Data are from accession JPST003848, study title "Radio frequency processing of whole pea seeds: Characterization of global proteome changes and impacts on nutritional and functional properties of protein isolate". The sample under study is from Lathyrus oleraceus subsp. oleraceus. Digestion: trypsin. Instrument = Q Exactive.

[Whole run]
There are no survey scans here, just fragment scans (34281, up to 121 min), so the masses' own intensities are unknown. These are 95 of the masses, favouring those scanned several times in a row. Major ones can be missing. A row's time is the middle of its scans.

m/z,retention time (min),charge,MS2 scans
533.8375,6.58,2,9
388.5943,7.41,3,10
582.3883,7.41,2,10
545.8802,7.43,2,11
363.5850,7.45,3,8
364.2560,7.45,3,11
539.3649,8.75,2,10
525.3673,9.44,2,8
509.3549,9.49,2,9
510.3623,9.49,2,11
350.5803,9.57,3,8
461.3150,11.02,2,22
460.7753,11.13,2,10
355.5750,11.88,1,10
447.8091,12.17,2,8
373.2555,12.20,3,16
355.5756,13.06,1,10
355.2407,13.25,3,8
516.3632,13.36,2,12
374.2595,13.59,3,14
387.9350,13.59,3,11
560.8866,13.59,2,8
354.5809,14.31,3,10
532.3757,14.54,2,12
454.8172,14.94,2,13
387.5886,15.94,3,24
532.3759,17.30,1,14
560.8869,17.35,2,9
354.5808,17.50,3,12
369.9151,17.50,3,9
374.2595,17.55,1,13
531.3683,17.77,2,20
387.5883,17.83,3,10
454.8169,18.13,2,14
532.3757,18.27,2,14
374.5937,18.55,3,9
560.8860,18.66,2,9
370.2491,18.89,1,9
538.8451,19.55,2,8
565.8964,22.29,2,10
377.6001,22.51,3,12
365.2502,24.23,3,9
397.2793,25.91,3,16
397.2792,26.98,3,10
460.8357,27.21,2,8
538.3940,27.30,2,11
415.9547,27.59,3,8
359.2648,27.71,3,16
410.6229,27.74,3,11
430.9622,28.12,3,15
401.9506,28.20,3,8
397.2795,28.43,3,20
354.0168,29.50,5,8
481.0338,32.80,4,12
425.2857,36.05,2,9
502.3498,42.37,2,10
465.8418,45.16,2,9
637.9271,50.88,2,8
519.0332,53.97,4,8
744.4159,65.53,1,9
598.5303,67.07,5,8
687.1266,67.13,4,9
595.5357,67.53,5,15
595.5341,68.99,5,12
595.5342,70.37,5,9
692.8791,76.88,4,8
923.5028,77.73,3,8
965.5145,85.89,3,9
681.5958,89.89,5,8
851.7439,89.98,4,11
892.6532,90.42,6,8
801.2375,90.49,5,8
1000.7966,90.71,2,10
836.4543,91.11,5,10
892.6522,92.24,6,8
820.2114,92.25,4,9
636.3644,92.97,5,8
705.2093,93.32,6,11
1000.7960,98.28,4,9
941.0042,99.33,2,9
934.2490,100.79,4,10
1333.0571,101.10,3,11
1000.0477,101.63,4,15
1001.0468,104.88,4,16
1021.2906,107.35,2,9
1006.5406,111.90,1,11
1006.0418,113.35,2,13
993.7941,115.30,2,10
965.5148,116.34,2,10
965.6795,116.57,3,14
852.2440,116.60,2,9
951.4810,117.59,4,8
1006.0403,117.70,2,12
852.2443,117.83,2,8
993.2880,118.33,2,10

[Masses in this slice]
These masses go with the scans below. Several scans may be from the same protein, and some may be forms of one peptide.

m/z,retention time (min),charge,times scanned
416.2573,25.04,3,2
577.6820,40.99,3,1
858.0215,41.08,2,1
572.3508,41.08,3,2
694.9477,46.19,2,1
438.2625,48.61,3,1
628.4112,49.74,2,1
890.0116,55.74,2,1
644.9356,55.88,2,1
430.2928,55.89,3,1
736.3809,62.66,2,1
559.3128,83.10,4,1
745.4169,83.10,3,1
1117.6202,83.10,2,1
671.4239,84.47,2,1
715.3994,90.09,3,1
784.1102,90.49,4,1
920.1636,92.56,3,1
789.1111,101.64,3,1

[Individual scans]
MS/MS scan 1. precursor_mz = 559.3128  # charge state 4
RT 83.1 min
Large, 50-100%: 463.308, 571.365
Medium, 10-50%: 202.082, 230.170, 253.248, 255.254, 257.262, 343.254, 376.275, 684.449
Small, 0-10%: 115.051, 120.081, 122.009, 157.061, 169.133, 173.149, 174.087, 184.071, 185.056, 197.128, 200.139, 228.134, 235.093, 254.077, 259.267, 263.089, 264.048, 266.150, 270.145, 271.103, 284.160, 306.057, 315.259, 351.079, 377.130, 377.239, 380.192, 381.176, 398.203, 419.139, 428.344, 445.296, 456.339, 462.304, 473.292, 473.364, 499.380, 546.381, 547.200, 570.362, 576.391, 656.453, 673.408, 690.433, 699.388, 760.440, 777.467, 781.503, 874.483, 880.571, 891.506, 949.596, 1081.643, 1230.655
Fragment ions:
376.28  y1
463.31  y2
576.39  y3
690.43  y4
777.47  y5
891.51  y6
343.25  b1
456.34  b2
571.37  b3
684.45  b4
781.50  b5
880.57  b6
1081.64  b8
445.30  y2-H2O
673.41  y4-NH3
760.44  y5-NH3
874.48  y6-NH3
949.60  b7-H2O
315.26  a1
428.34  a2
656.45  a4
169.13  int PV-CO
174.09  int SN-CO
184.07  int SN-H2O
197.13  int PV
200.14  int LN-CO
202.08  int SN
228.13  int LN
235.09  int C[+45.9877]L-CO
263.09  int C[+45.9877]L
264.05  int NC[+45.9877]
266.15  int PVS-H2O
284.16  int PVS
351.08  int SNC[+45.9877]
377.13  int NC[+45.9877]L
398.20  int PVSN
547.20  int PVSNC[+45.9877]
230.17  tag ion
Peptide matches:
1. [+229.1629]-LIDIPVSNC[+45.9877]LNSNISK[+229.1629] (confidence 90%)

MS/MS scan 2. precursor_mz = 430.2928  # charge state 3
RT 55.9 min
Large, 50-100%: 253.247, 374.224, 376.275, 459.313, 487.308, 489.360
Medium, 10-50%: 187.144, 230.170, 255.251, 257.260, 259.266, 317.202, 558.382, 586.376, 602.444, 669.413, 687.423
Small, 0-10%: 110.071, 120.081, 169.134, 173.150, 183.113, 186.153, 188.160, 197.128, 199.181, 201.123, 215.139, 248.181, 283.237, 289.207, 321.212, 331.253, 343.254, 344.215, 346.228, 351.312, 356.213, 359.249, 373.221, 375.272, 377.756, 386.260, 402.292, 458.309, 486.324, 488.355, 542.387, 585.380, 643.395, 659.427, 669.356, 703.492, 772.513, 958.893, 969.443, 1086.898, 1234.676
Fragment ions:
376.28  y1
489.36  y2
602.44  y3
703.49  y4
317.20  b1
374.22  b2
487.31  b3
586.38  b4
687.42  b5
359.25  y1-NH3
356.21  b2-H2O
669.41  b5-H2O
289.21  a1
346.23  a2
459.31  a3
558.38  a4
659.43  a5
183.11  int VT-H2O
187.14  int TI-CO
197.13  int TI-H2O
201.12  int VT
215.14  int TI
230.17  tag ion
Peptide matches:
1. [TMT6plex]-SGIVTIIK[TMT6plex] (confidence 99%)

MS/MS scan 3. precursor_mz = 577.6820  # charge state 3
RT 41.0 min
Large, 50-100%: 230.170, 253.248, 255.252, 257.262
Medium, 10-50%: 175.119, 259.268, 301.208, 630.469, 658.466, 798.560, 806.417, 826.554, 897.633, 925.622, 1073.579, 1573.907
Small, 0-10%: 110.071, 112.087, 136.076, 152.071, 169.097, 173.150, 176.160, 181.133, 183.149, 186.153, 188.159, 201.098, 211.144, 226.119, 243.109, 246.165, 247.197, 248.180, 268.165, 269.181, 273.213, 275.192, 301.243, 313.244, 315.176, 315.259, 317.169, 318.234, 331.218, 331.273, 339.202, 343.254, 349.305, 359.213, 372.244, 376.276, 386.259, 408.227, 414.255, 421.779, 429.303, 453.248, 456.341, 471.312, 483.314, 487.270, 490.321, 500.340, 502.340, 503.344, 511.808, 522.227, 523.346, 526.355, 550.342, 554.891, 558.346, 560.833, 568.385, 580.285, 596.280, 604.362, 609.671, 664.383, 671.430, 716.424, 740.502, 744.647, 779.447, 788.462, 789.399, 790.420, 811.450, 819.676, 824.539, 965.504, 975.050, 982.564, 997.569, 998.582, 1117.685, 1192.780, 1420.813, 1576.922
Fragment ions: -
Peptide matches: unidentified

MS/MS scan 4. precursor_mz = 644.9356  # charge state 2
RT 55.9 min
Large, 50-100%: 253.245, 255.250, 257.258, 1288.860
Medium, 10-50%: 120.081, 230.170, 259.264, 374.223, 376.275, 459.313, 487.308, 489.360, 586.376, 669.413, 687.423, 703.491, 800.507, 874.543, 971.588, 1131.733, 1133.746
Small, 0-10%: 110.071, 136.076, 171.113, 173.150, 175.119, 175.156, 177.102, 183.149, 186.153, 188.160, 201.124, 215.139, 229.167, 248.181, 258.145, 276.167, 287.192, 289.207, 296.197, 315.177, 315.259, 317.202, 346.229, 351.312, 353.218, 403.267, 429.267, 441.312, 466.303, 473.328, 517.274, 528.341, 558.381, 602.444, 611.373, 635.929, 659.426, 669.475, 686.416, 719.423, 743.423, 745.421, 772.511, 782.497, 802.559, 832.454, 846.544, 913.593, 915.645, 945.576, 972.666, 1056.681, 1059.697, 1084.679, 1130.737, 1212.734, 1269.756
Same neutral mass as scan 2, at another charge and at about the same time. Shared peaks include that scan's b2, b3, b4, b5, y1, y2, y3 and y4.
Fragment ions:
376.28  y1
489.36  y2
602.44  y3
703.49  y4
802.56  y5
915.65  y6
972.67  y7
317.20  b1
374.22  b2
487.31  b3
586.38  b4
687.42  b5
800.51  b6
913.59  b7
669.41  b5-H2O
782.50  b6-H2O
289.21  a1
346.23  a2
459.31  a3
558.38  a4
659.43  a5
772.51  a6
635.93  precursor-H2O(2+)
1288.86  precursor
230.17  tag ion
Peptide matches:
1. [TMT6plex]-SGIVTIIK[TMT6plex] (confidence 99%)

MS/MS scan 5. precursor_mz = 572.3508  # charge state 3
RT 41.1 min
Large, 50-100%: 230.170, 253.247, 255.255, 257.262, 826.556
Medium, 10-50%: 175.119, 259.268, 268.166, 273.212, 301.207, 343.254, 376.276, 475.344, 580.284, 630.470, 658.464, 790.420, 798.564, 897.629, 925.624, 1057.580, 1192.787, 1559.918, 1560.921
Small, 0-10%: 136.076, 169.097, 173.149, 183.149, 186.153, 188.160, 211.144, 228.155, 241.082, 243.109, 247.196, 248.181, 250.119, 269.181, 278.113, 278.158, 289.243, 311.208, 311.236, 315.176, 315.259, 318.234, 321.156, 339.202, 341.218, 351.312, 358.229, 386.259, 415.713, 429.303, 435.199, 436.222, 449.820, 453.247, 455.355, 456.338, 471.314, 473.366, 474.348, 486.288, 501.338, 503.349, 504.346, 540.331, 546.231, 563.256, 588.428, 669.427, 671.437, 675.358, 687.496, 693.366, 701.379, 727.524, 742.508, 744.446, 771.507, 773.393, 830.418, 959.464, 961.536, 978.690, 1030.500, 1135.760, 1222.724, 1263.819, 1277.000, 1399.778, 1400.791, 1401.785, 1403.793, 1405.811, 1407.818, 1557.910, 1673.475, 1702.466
Fragment ions:
175.12  y1
580.28  y5
693.37  y6
790.42  y7
1057.58  y10
301.21  b1
658.46  b2
826.56  b4
925.62  b5
1135.76  b7
1192.79  b8
1263.82  b9
321.16  y2-NH3
435.20  y3-NH3
563.26  y5-NH3
773.39  y7-NH3
273.21  a1
630.47  a2
727.52  a3
798.56  a4
897.63  a5
243.11  int GAN
268.17  int PAV
339.20  int PLGA
453.25  int PLGAN
136.08  imm(Y)
230.17  tag ion
Peptide matches:
1. [TMT6plex]-AK[TMT6plex]PAVPLGANYR (confidence 99%)

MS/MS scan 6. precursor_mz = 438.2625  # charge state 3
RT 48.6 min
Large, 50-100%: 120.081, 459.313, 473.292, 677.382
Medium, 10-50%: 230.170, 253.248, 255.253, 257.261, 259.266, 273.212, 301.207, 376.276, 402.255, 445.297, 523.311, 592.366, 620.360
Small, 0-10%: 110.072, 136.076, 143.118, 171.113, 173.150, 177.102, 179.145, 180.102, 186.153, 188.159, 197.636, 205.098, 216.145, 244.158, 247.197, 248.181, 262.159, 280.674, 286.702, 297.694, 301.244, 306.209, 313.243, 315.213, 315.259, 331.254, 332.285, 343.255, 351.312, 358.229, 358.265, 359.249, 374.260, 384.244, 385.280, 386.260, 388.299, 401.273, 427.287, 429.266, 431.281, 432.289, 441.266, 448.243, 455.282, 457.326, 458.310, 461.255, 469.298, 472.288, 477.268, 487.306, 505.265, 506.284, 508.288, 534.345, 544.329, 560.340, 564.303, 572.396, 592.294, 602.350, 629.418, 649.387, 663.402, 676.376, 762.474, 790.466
Fragment ions:
376.28  y1
523.31  y2
262.16  y2(2+)
301.21  b1
402.26  b2
473.29  b3
620.36  b4
677.38  b5
790.47  b6
358.27  y1-H2O
359.25  y1-NH3
459.31  y2-CH4SO
506.28  y2-NH3
572.40  y3-CH4SO
629.42  y4-CH4SO
384.24  b2-H2O
455.28  b3-H2O
602.35  b4-H2O
273.21  a1
374.26  a2
445.30  a3
592.37  a4
649.39  a5
762.47  a6
143.12  int GL-CO
171.11  int GL
177.10  int FG-CO
205.10  int FG
120.08  imm(F)
230.17  tag ion
Peptide matches:
1. [TMT6plex]-ATAFGLM[Oxidation]K[TMT6plex] (confidence 99%)

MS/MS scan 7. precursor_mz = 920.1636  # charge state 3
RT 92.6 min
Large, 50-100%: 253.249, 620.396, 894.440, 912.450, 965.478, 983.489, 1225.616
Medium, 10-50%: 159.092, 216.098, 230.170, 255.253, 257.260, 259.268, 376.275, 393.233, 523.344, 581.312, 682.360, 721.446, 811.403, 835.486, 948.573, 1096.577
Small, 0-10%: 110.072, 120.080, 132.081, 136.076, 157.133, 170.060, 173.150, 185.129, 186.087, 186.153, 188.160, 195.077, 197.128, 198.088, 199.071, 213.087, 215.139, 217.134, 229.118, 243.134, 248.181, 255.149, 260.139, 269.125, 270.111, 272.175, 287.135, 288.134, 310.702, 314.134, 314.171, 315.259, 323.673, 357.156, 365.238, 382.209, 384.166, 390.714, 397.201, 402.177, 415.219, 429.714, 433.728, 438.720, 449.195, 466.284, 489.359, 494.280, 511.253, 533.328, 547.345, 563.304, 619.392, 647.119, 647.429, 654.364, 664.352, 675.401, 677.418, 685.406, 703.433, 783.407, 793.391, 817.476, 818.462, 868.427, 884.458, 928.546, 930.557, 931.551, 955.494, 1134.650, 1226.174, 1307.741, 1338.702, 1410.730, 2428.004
Fragment ions:
376.28  y1
523.34  y2
620.40  y3
310.70  y3(2+)
721.45  y4
835.49  y5
948.57  y6
1134.65  y7
393.23  b1
494.28  b2
581.31  b3
682.36  b4
811.40  b5
912.45  b6
983.49  b7
1096.58  b8
1225.62  b9
1338.70  b10
703.43  y4-H2O
817.48  y5-H2O
818.46  y5-NH3
930.56  y6-H2O
931.55  y6-NH3
563.30  b3-H2O
664.35  b4-H2O
793.39  b5-H2O
894.44  b6-H2O
965.48  b7-H2O
365.24  a1
466.28  a2
654.36  a4
783.41  a5
884.46  a6
955.49  a7
157.13  int AI-CO
185.13  int AI
186.09  int AN
198.09  int NT-H2O
215.14  int IE-CO
216.10  int NT
243.13  int IE
260.14  int TW-CO
269.13  int ANT-H2O
287.14  int ANT
288.13  int TW
314.17  int AIE
384.17  int NTW-H2O
402.18  int NTW
415.22  int ETAI
120.08  imm(F)
136.08  imm(Y)
159.09  imm(W)
230.17  tag ion
Peptide matches:
1. [TMT6plex]-YTSTETAIEIANTWLNTPFK[TMT6plex] (confidence 99%)

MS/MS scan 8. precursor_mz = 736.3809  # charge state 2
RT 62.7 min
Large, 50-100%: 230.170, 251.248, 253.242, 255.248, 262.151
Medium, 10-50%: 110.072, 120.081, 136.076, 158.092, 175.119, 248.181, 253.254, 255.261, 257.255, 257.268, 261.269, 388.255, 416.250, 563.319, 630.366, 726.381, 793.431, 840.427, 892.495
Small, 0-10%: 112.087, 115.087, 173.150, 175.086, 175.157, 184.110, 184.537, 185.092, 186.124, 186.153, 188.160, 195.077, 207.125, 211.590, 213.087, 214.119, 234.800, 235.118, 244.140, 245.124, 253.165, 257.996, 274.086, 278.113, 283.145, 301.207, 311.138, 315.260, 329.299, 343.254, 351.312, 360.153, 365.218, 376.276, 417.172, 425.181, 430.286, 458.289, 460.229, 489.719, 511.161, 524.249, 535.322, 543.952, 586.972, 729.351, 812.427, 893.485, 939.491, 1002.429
Fragment ions:
175.12  y1
262.15  y2
416.25  b1
563.32  b2
726.38  b3
840.43  b4
939.49  b5
158.09  y1-NH3
244.14  y2-H2O
245.12  y2-NH3
360.15  y3-NH3
417.17  y4-NH3
729.35  y7-NH3
388.26  a1
535.32  a2
812.43  a4
425.18  int FYN
524.25  int FYNV
112.09  imm(R-NH3)
120.08  imm(F)
136.08  imm(Y)
230.17  tag ion
Peptide matches:
1. [TMT6plex]-WFYNVVGDSR (confidence 99%)

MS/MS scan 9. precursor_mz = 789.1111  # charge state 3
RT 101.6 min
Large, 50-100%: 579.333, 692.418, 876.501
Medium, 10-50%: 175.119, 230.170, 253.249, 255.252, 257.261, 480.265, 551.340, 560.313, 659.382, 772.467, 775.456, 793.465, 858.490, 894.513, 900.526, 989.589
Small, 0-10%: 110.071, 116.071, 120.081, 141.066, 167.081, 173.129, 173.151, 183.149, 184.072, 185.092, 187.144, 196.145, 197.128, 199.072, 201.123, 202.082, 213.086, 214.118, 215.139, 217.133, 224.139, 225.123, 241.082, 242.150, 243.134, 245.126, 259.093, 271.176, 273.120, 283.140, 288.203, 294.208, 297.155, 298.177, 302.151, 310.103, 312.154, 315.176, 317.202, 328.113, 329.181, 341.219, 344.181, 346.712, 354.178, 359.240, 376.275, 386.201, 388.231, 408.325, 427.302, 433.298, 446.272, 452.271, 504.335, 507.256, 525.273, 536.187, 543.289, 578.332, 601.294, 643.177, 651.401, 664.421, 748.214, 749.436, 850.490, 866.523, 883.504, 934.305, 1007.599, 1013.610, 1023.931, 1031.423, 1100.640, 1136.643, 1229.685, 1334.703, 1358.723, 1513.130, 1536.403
Fragment ions:
175.12  y1
288.20  y2
359.24  y3
446.27  y4
560.31  y5
659.38  y6
772.47  y7
900.53  y8
1013.61  y9
1100.64  y10
1229.69  y11
1358.72  y12
317.20  b1
480.27  b2
579.33  b3
692.42  b4
793.47  b5
894.51  b6
1007.60  b7
1136.64  b8
271.18  y2-NH3
543.29  y5-NH3
883.50  y8-NH3
775.46  b5-H2O
876.50  b6-H2O
989.59  b7-H2O
1334.70  b10-H2O
452.27  a2
551.34  a3
664.42  a4
866.52  a6
173.13  int SI-CO
184.07  int NS-H2O
187.14  int IT-CO
197.13  int IT-H2O
201.12  int SI
202.08  int NS
214.12  int VN
215.14  int IT
225.12  int LE-H2O
241.08  int EE-H2O
242.15  int IQ
243.13  int LE
259.09  int EE
273.12  int NSA
329.18  int SIQ
341.22  int QLV
344.18  int TLE
386.20  int NSAI
230.17  tag ion
Peptide matches:
1. [TMT6plex]-SYVITTLEESIQLVNSAIR (confidence 99%)

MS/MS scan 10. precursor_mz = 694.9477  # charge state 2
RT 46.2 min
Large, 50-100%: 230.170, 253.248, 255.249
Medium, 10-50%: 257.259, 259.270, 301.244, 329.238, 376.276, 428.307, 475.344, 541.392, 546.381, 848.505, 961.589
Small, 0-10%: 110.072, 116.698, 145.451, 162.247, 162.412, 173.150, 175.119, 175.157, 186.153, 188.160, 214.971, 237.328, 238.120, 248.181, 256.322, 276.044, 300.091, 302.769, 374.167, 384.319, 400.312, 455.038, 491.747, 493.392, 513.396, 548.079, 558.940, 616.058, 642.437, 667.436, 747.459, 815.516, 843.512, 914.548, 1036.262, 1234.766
Fragment ions:
376.28  y1
475.34  y2
546.38  y3
747.46  y5
848.51  y6
961.59  y7
329.24  b1
428.31  b2
541.39  b3
642.44  b4
843.51  b6
914.55  b7
301.24  a1
400.31  a2
513.40  a3
815.52  a6
374.17  int TSNA
230.17  tag ion
Peptide matches:
1. [TMT6plex]-VVITSNAVK[TMT6plex] (confidence 99%)

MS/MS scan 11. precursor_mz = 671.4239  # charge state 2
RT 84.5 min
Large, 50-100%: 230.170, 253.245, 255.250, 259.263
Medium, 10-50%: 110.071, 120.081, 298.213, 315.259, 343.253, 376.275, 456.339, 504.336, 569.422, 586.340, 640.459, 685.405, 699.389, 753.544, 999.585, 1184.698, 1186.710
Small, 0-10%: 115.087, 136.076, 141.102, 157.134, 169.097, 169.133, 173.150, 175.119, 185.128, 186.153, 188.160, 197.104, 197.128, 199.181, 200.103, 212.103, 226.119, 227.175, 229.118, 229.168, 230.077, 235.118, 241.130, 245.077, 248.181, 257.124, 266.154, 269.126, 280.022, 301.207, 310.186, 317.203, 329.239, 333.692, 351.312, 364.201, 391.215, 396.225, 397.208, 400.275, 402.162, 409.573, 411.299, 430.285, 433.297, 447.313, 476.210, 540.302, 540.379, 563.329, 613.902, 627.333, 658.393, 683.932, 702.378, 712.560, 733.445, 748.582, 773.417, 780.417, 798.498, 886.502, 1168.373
Fragment ions:
476.21  y4
702.38  y6
773.42  y7
886.50  y8
999.59  y9
343.25  b1
456.34  b2
569.42  b3
640.46  b4
753.54  b5
540.38  b8(2+)
245.08  y2-H2O
402.16  y3-NH3
315.26  a1
298.21  int LLA
411.30  int LLAL
230.17  tag ion
Peptide matches:
1. [TMT6plex]-ILLALLGRED (confidence 90%)

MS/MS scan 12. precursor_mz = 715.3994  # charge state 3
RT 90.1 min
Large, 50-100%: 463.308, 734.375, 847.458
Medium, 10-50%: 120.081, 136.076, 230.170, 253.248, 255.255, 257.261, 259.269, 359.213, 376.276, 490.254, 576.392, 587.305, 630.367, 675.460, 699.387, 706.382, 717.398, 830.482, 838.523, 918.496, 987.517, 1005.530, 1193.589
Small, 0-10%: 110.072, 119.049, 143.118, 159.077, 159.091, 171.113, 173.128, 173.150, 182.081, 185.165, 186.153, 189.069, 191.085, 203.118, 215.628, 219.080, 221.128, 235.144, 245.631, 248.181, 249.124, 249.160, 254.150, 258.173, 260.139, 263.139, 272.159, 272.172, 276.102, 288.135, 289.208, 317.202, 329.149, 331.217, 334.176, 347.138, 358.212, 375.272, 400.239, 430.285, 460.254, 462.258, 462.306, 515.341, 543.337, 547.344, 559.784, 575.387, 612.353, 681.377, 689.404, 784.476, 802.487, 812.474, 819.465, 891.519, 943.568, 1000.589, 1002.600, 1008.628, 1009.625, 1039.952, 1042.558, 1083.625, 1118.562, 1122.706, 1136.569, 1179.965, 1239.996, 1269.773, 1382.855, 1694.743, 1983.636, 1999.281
Fragment ions:
376.28  y1
463.31  y2
576.39  y3
675.46  y4
838.52  y5
1008.63  y7
359.21  b1
490.25  b2
587.31  b3
734.38  b4
847.46  b5
918.50  b6
1005.53  b7
1136.57  b8
1193.59  b9
819.47  y13-NH3(2+)
987.52  b7-H2O
1118.56  b8-H2O
331.22  a1
462.26  a2
706.38  a4
143.12  int GI-CO
159.08  int AS
171.11  int GI
189.07  int MG
191.09  int SM-CO
219.08  int SM
235.14  int YV-CO
254.15  int IAS-H2O
263.14  int YV
272.16  int IAS
276.10  int SMG
334.18  int GIY
347.14  int ASMG
358.21  int PFI
120.08  imm(F)
136.08  imm(Y)
230.17  tag ion
1009.63  y7 isotope
Peptide matches:
1. [TMT6plex]-EMPFIASMGIYVISK[TMT6plex] (confidence 99%)

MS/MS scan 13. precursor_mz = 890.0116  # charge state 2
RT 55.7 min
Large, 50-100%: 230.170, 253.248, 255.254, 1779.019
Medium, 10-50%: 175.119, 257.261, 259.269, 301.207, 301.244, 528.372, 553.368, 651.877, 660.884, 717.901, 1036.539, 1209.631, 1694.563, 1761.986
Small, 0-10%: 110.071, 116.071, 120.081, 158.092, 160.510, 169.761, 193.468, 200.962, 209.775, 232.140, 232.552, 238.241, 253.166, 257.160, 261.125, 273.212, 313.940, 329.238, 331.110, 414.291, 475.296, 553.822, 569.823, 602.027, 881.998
Fragment ions: -
Peptide matches: not identified

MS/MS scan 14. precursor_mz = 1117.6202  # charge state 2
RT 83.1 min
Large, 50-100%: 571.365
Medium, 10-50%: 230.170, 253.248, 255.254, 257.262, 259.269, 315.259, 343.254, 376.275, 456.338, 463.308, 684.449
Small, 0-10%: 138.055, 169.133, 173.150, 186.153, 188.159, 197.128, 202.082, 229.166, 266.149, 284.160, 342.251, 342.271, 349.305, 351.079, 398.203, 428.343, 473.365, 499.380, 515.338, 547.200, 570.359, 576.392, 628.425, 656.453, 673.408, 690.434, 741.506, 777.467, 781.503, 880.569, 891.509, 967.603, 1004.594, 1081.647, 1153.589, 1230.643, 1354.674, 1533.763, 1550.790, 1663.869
Same neutral mass as scan 1, in a different charge state and at about the same time. Shared peaks include that scan's b6, b8, y1, y2, y3, y4, y5 and y6.
Fragment ions:
376.28  y1
463.31  y2
576.39  y3
690.43  y4
777.47  y5
891.51  y6
1004.59  y7
1153.59  y8
1354.67  y10
1550.79  y12
1663.87  y13
343.25  b1
456.34  b2
571.37  b3
684.45  b4
781.50  b5
880.57  b6
967.60  b7
1081.65  b8
1230.64  b9
673.41  y4-NH3
1533.76  y12-NH3
315.26  a1
428.34  a2
656.45  a4
169.13  int PV-CO
197.13  int PV
202.08  int SN
266.15  int PVS-H2O
284.16  int PVS
351.08  int SNC[+45.9877]
398.20  int PVSN
547.20  int PVSNC[+45.9877]
230.17  tag ion
Peptide matches:
1. [+229.1629]-LIDIPVSNC[+45.9877]LNSNISK[+229.1629] (confidence 90%)

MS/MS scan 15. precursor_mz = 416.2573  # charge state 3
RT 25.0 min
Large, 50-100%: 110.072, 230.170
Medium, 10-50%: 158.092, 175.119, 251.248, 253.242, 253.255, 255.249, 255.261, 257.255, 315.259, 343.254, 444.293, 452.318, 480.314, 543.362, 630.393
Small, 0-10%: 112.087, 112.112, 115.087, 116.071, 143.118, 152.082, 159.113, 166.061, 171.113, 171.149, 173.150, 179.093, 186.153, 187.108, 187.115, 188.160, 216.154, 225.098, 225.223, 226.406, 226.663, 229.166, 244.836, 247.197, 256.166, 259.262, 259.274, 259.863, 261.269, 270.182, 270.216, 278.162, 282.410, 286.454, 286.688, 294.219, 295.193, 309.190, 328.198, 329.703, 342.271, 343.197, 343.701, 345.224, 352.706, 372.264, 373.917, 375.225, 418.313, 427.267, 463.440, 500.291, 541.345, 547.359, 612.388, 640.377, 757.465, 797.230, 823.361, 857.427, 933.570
Fragment ions:
175.12  y1
345.22  y3
444.29  y4
543.36  y5
630.39  y6
343.25  b1
480.31  b2
309.19  b3(2+)
352.71  b4(2+)
158.09  y1-NH3
328.20  y3-NH3
427.27  y4-NH3
612.39  y6-H2O
375.23  y7-H2O(2+)
343.70  b4-H2O(2+)
315.26  a1
452.32  a2
143.12  int GL-CO
159.11  int SV-CO
171.11  int GL
187.11  int SV
225.10  int HS
256.17  int VVG
270.18  int VGL
343.20  int SVVG
110.07  imm(H)
112.09  imm(R-NH3)
230.17  tag ion
Peptide matches:
1. [TMT6plex]-IHHSVVGLR (confidence 99%)

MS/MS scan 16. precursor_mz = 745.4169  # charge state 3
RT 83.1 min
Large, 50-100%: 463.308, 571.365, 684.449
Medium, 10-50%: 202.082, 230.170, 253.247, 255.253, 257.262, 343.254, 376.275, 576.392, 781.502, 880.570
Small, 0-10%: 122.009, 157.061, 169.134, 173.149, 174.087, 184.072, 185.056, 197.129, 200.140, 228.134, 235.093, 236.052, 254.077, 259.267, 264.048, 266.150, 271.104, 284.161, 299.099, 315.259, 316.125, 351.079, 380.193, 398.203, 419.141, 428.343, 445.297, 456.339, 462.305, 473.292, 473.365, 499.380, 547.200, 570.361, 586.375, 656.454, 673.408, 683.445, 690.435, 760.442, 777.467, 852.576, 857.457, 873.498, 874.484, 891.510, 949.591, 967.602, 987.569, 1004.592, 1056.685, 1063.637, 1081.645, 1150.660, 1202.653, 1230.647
Same neutral mass as scan 14, in a different charge state and at about the same time. Shared peaks include scan 14's b9, y1, y2, y3, y4, y5, y6 and y7.
Fragment ions:
376.28  y1
463.31  y2
576.39  y3
690.44  y4
777.47  y5
891.51  y6
1004.59  y7
343.25  b1
456.34  b2
571.37  b3
684.45  b4
781.50  b5
880.57  b6
967.60  b7
1081.65  b8
1230.65  b9
445.30  y2-H2O
673.41  y4-NH3
760.44  y5-NH3
873.50  y6-H2O
874.48  y6-NH3
987.57  y7-NH3
949.59  b7-H2O
1063.64  b8-H2O
315.26  a1
428.34  a2
656.45  a4
852.58  a6
1202.65  a9
169.13  int PV-CO
174.09  int SN-CO
184.07  int SN-H2O
197.13  int PV
200.14  int LN-CO
202.08  int SN
228.13  int LN
236.05  int NC[+45.9877]-CO
264.05  int NC[+45.9877]
266.15  int PVS-H2O
284.16  int PVS
316.13  int NSN
351.08  int SNC[+45.9877]
398.20  int PVSN
547.20  int PVSNC[+45.9877]
230.17  tag ion
Peptide matches:
1. [+229.1629]-LIDIPVSNC[+45.9877]LNSNISK[+229.1629] (confidence 90%)

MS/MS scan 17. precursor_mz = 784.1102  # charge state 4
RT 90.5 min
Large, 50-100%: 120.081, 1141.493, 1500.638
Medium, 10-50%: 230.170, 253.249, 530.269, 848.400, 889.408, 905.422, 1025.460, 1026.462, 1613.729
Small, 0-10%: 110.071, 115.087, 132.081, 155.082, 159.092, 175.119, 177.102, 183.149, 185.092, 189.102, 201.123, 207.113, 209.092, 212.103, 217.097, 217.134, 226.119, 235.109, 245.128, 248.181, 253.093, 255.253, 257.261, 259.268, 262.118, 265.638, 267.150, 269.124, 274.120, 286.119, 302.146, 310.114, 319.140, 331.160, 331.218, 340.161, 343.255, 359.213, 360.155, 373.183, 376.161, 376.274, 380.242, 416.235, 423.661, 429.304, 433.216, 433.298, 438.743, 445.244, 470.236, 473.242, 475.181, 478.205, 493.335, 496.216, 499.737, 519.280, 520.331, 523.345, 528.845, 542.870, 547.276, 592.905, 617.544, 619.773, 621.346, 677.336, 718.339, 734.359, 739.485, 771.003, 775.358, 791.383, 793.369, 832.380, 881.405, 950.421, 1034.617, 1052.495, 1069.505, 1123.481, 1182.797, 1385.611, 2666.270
Fragment ions:
175.12  y1
433.22  y5
530.27  y6
265.64  y6(2+)
677.34  y7
734.36  y8
791.38  y9
848.40  y10
905.42  y11
1052.50  y12
359.21  b1
416.24  b2
547.28  b3
718.34  b6
775.36  b7
832.38  b8
889.41  b9
1026.46  b10
1141.49  b11
619.77  b12(2+)
1385.61  b13
1500.64  b14
1613.73  b15
245.13  y2-NH3
302.15  y3-NH3
1123.48  b11-H2O
331.22  a1
519.28  a3
155.08  int PG
207.11  int FS-CO
212.10  int PGG
217.10  int FS-H2O
235.11  int FS
253.09  int HD
262.12  int FGG
269.12  int PGGG
310.11  int GHD
319.14  int FGGG
360.16  int DPF
473.24  int PFDI
475.18  int DPFD
110.07  imm(H)
120.08  imm(F)
230.17  tag ion
Peptide matches:
1. [TMT6plex]-EGMGGGGGGHDPFDIFSSFFGGGGFPGGGSR (confidence 99%)

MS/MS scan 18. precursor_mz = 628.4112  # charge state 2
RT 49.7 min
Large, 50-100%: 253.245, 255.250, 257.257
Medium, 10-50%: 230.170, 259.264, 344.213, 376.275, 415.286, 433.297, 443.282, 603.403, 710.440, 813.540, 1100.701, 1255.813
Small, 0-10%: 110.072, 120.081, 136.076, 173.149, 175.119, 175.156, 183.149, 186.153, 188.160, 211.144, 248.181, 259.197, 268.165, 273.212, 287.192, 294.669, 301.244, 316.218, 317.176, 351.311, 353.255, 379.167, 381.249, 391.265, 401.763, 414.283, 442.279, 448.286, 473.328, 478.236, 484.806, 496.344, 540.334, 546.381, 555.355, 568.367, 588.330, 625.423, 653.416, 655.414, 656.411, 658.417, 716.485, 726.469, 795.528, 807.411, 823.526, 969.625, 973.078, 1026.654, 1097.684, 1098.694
Fragment ions:
376.28  y1
433.30  y2
546.38  y3
603.40  y4
716.49  y5
813.54  y6
969.63  y8
287.19  b1
344.21  b2
443.28  b3
540.33  b4
653.42  b5
710.44  b6
823.53  b7
259.20  a1
316.22  a2
415.29  a3
625.42  a5
795.53  a7
1255.81  precursor
268.17  int PIG
381.25  int PIGI
230.17  tag ion
Peptide matches:
1. [TMT6plex]-GGVPIGIGK[TMT6plex] (confidence 99%)

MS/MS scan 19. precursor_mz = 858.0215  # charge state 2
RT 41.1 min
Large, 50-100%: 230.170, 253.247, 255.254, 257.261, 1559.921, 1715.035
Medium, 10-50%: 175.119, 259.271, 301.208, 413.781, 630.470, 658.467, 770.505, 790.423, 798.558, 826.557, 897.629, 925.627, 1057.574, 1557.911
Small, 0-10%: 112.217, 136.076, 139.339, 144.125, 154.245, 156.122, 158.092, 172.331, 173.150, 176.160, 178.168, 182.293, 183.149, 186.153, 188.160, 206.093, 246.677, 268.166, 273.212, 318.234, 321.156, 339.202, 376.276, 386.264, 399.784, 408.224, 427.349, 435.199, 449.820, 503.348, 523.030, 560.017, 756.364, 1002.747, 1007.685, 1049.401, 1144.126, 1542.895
The same neutral mass as scan 5, at another charge and at about the same time. The peaks in common include that scan's b1, b2, b4, b5, y1, y7 and y10.
Fragment ions:
175.12  y1
790.42  y7
1057.57  y10
301.21  b1
658.47  b2
826.56  b4
925.63  b5
158.09  y1-NH3
321.16  y2-NH3
435.20  y3-NH3
273.21  a1
630.47  a2
798.56  a4
897.63  a5
1715.04  precursor
268.17  int PAV
339.20  int PLGA
136.08  imm(Y)
230.17  tag ion
Peptide matches:
1. [TMT6plex]-AK[TMT6plex]PAVPLGANYR (confidence 90%)

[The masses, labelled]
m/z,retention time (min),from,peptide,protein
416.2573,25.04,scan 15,[TMT6plex]-IHHSVVGLR,Glucose-1-phosphate adenylyltransferase (A0A9D5AFT4)
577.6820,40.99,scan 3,not assigned,-
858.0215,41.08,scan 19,[TMT6plex]-AK[TMT6plex]PAVPLGANYR,Glucose-1-phosphate adenylyltransferase (A0A9D5AFT4)
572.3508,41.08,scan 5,[TMT6plex]-AK[TMT6plex]PAVPLGANYR,Glucose-1-phosphate adenylyltransferase (A0A9D5AFT4)
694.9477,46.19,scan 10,[TMT6plex]-VVITSNAVK[TMT6plex],acetate--CoA ligase (A0A9D4Y095)
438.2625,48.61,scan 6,[TMT6plex]-ATAFGLM[Oxidation]K[TMT6plex],Glucose-1-phosphate adenylyltransferase (A0A9D5AFT4)
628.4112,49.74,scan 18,[TMT6plex]-GGVPIGIGK[TMT6plex],Glucose-1-phosphate adenylyltransferase (A0A9D5AFT4)
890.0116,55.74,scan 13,not assigned,-
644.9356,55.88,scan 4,[TMT6plex]-SGIVTIIK[TMT6plex],a variant or close relative of Glucose-1-phosphate adenylyltransferase (A0A9D5AFT4)
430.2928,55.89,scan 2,[TMT6plex]-SGIVTIIK[TMT6plex],a variant or close relative of Glucose-1-phosphate adenylyltransferase (A0A9D5AFT4)
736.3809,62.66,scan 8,[TMT6plex]-WFYNVVGDSR,acetate--CoA ligase (A0A9D4Y095)
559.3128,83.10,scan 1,[+229.1629]-LIDIPVSNC[+45.9877]LNSNISK[+229.1629],Glucose-1-phosphate adenylyltransferase (A0A9D5AFT4)
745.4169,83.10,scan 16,[+229.1629]-LIDIPVSNC[+45.9877]LNSNISK[+229.1629],Glucose-1-phosphate adenylyltransferase (A0A9D5AFT4)
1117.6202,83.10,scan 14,[+229.1629]-LIDIPVSNC[+45.9877]LNSNISK[+229.1629],Glucose-1-phosphate adenylyltransferase (A0A9D5AFT4)
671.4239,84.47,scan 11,[TMT6plex]-ILLALLGRED,-
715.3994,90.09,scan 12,[TMT6plex]-EMPFIASMGIYVISK[TMT6plex],a variant or close relative of Glucose-1-phosphate adenylyltransferase (A0A9D5AFT4)
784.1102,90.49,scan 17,[TMT6plex]-EGMGGGGGGHDPFDIFSSFFGGGGFPGGGSR,a variant or close relative of Uncharacterized protein (A0A9D4VVK0)
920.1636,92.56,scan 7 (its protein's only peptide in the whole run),[TMT6plex]-YTSTETAIEIANTWLNTPFK[TMT6plex],Cupin type-2 domain-containing protein (A0A9D4XPH6) (rests on one peptide)
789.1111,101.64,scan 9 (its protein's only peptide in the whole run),[TMT6plex]-SYVITTLEESIQLVNSAIR,DUF7906 domain-containing protein (A0A9D4YN34) (rests on one peptide)

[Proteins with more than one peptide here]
- Scans 1, 2, 4, 5, 6, 12, 14, 15, 16, 18 and 19: 7 peptides of Glucose-1-phosphate adenylyltransferase (KIW84_053106, A0A9D5AFT4) or of its close relatives.
- Scans 8 and 10: 2 peptides of acetate--CoA ligase (KIW84_033054, A0A9D4Y095). These scans cover residues 282-290 and 503-512 of its 753 residues.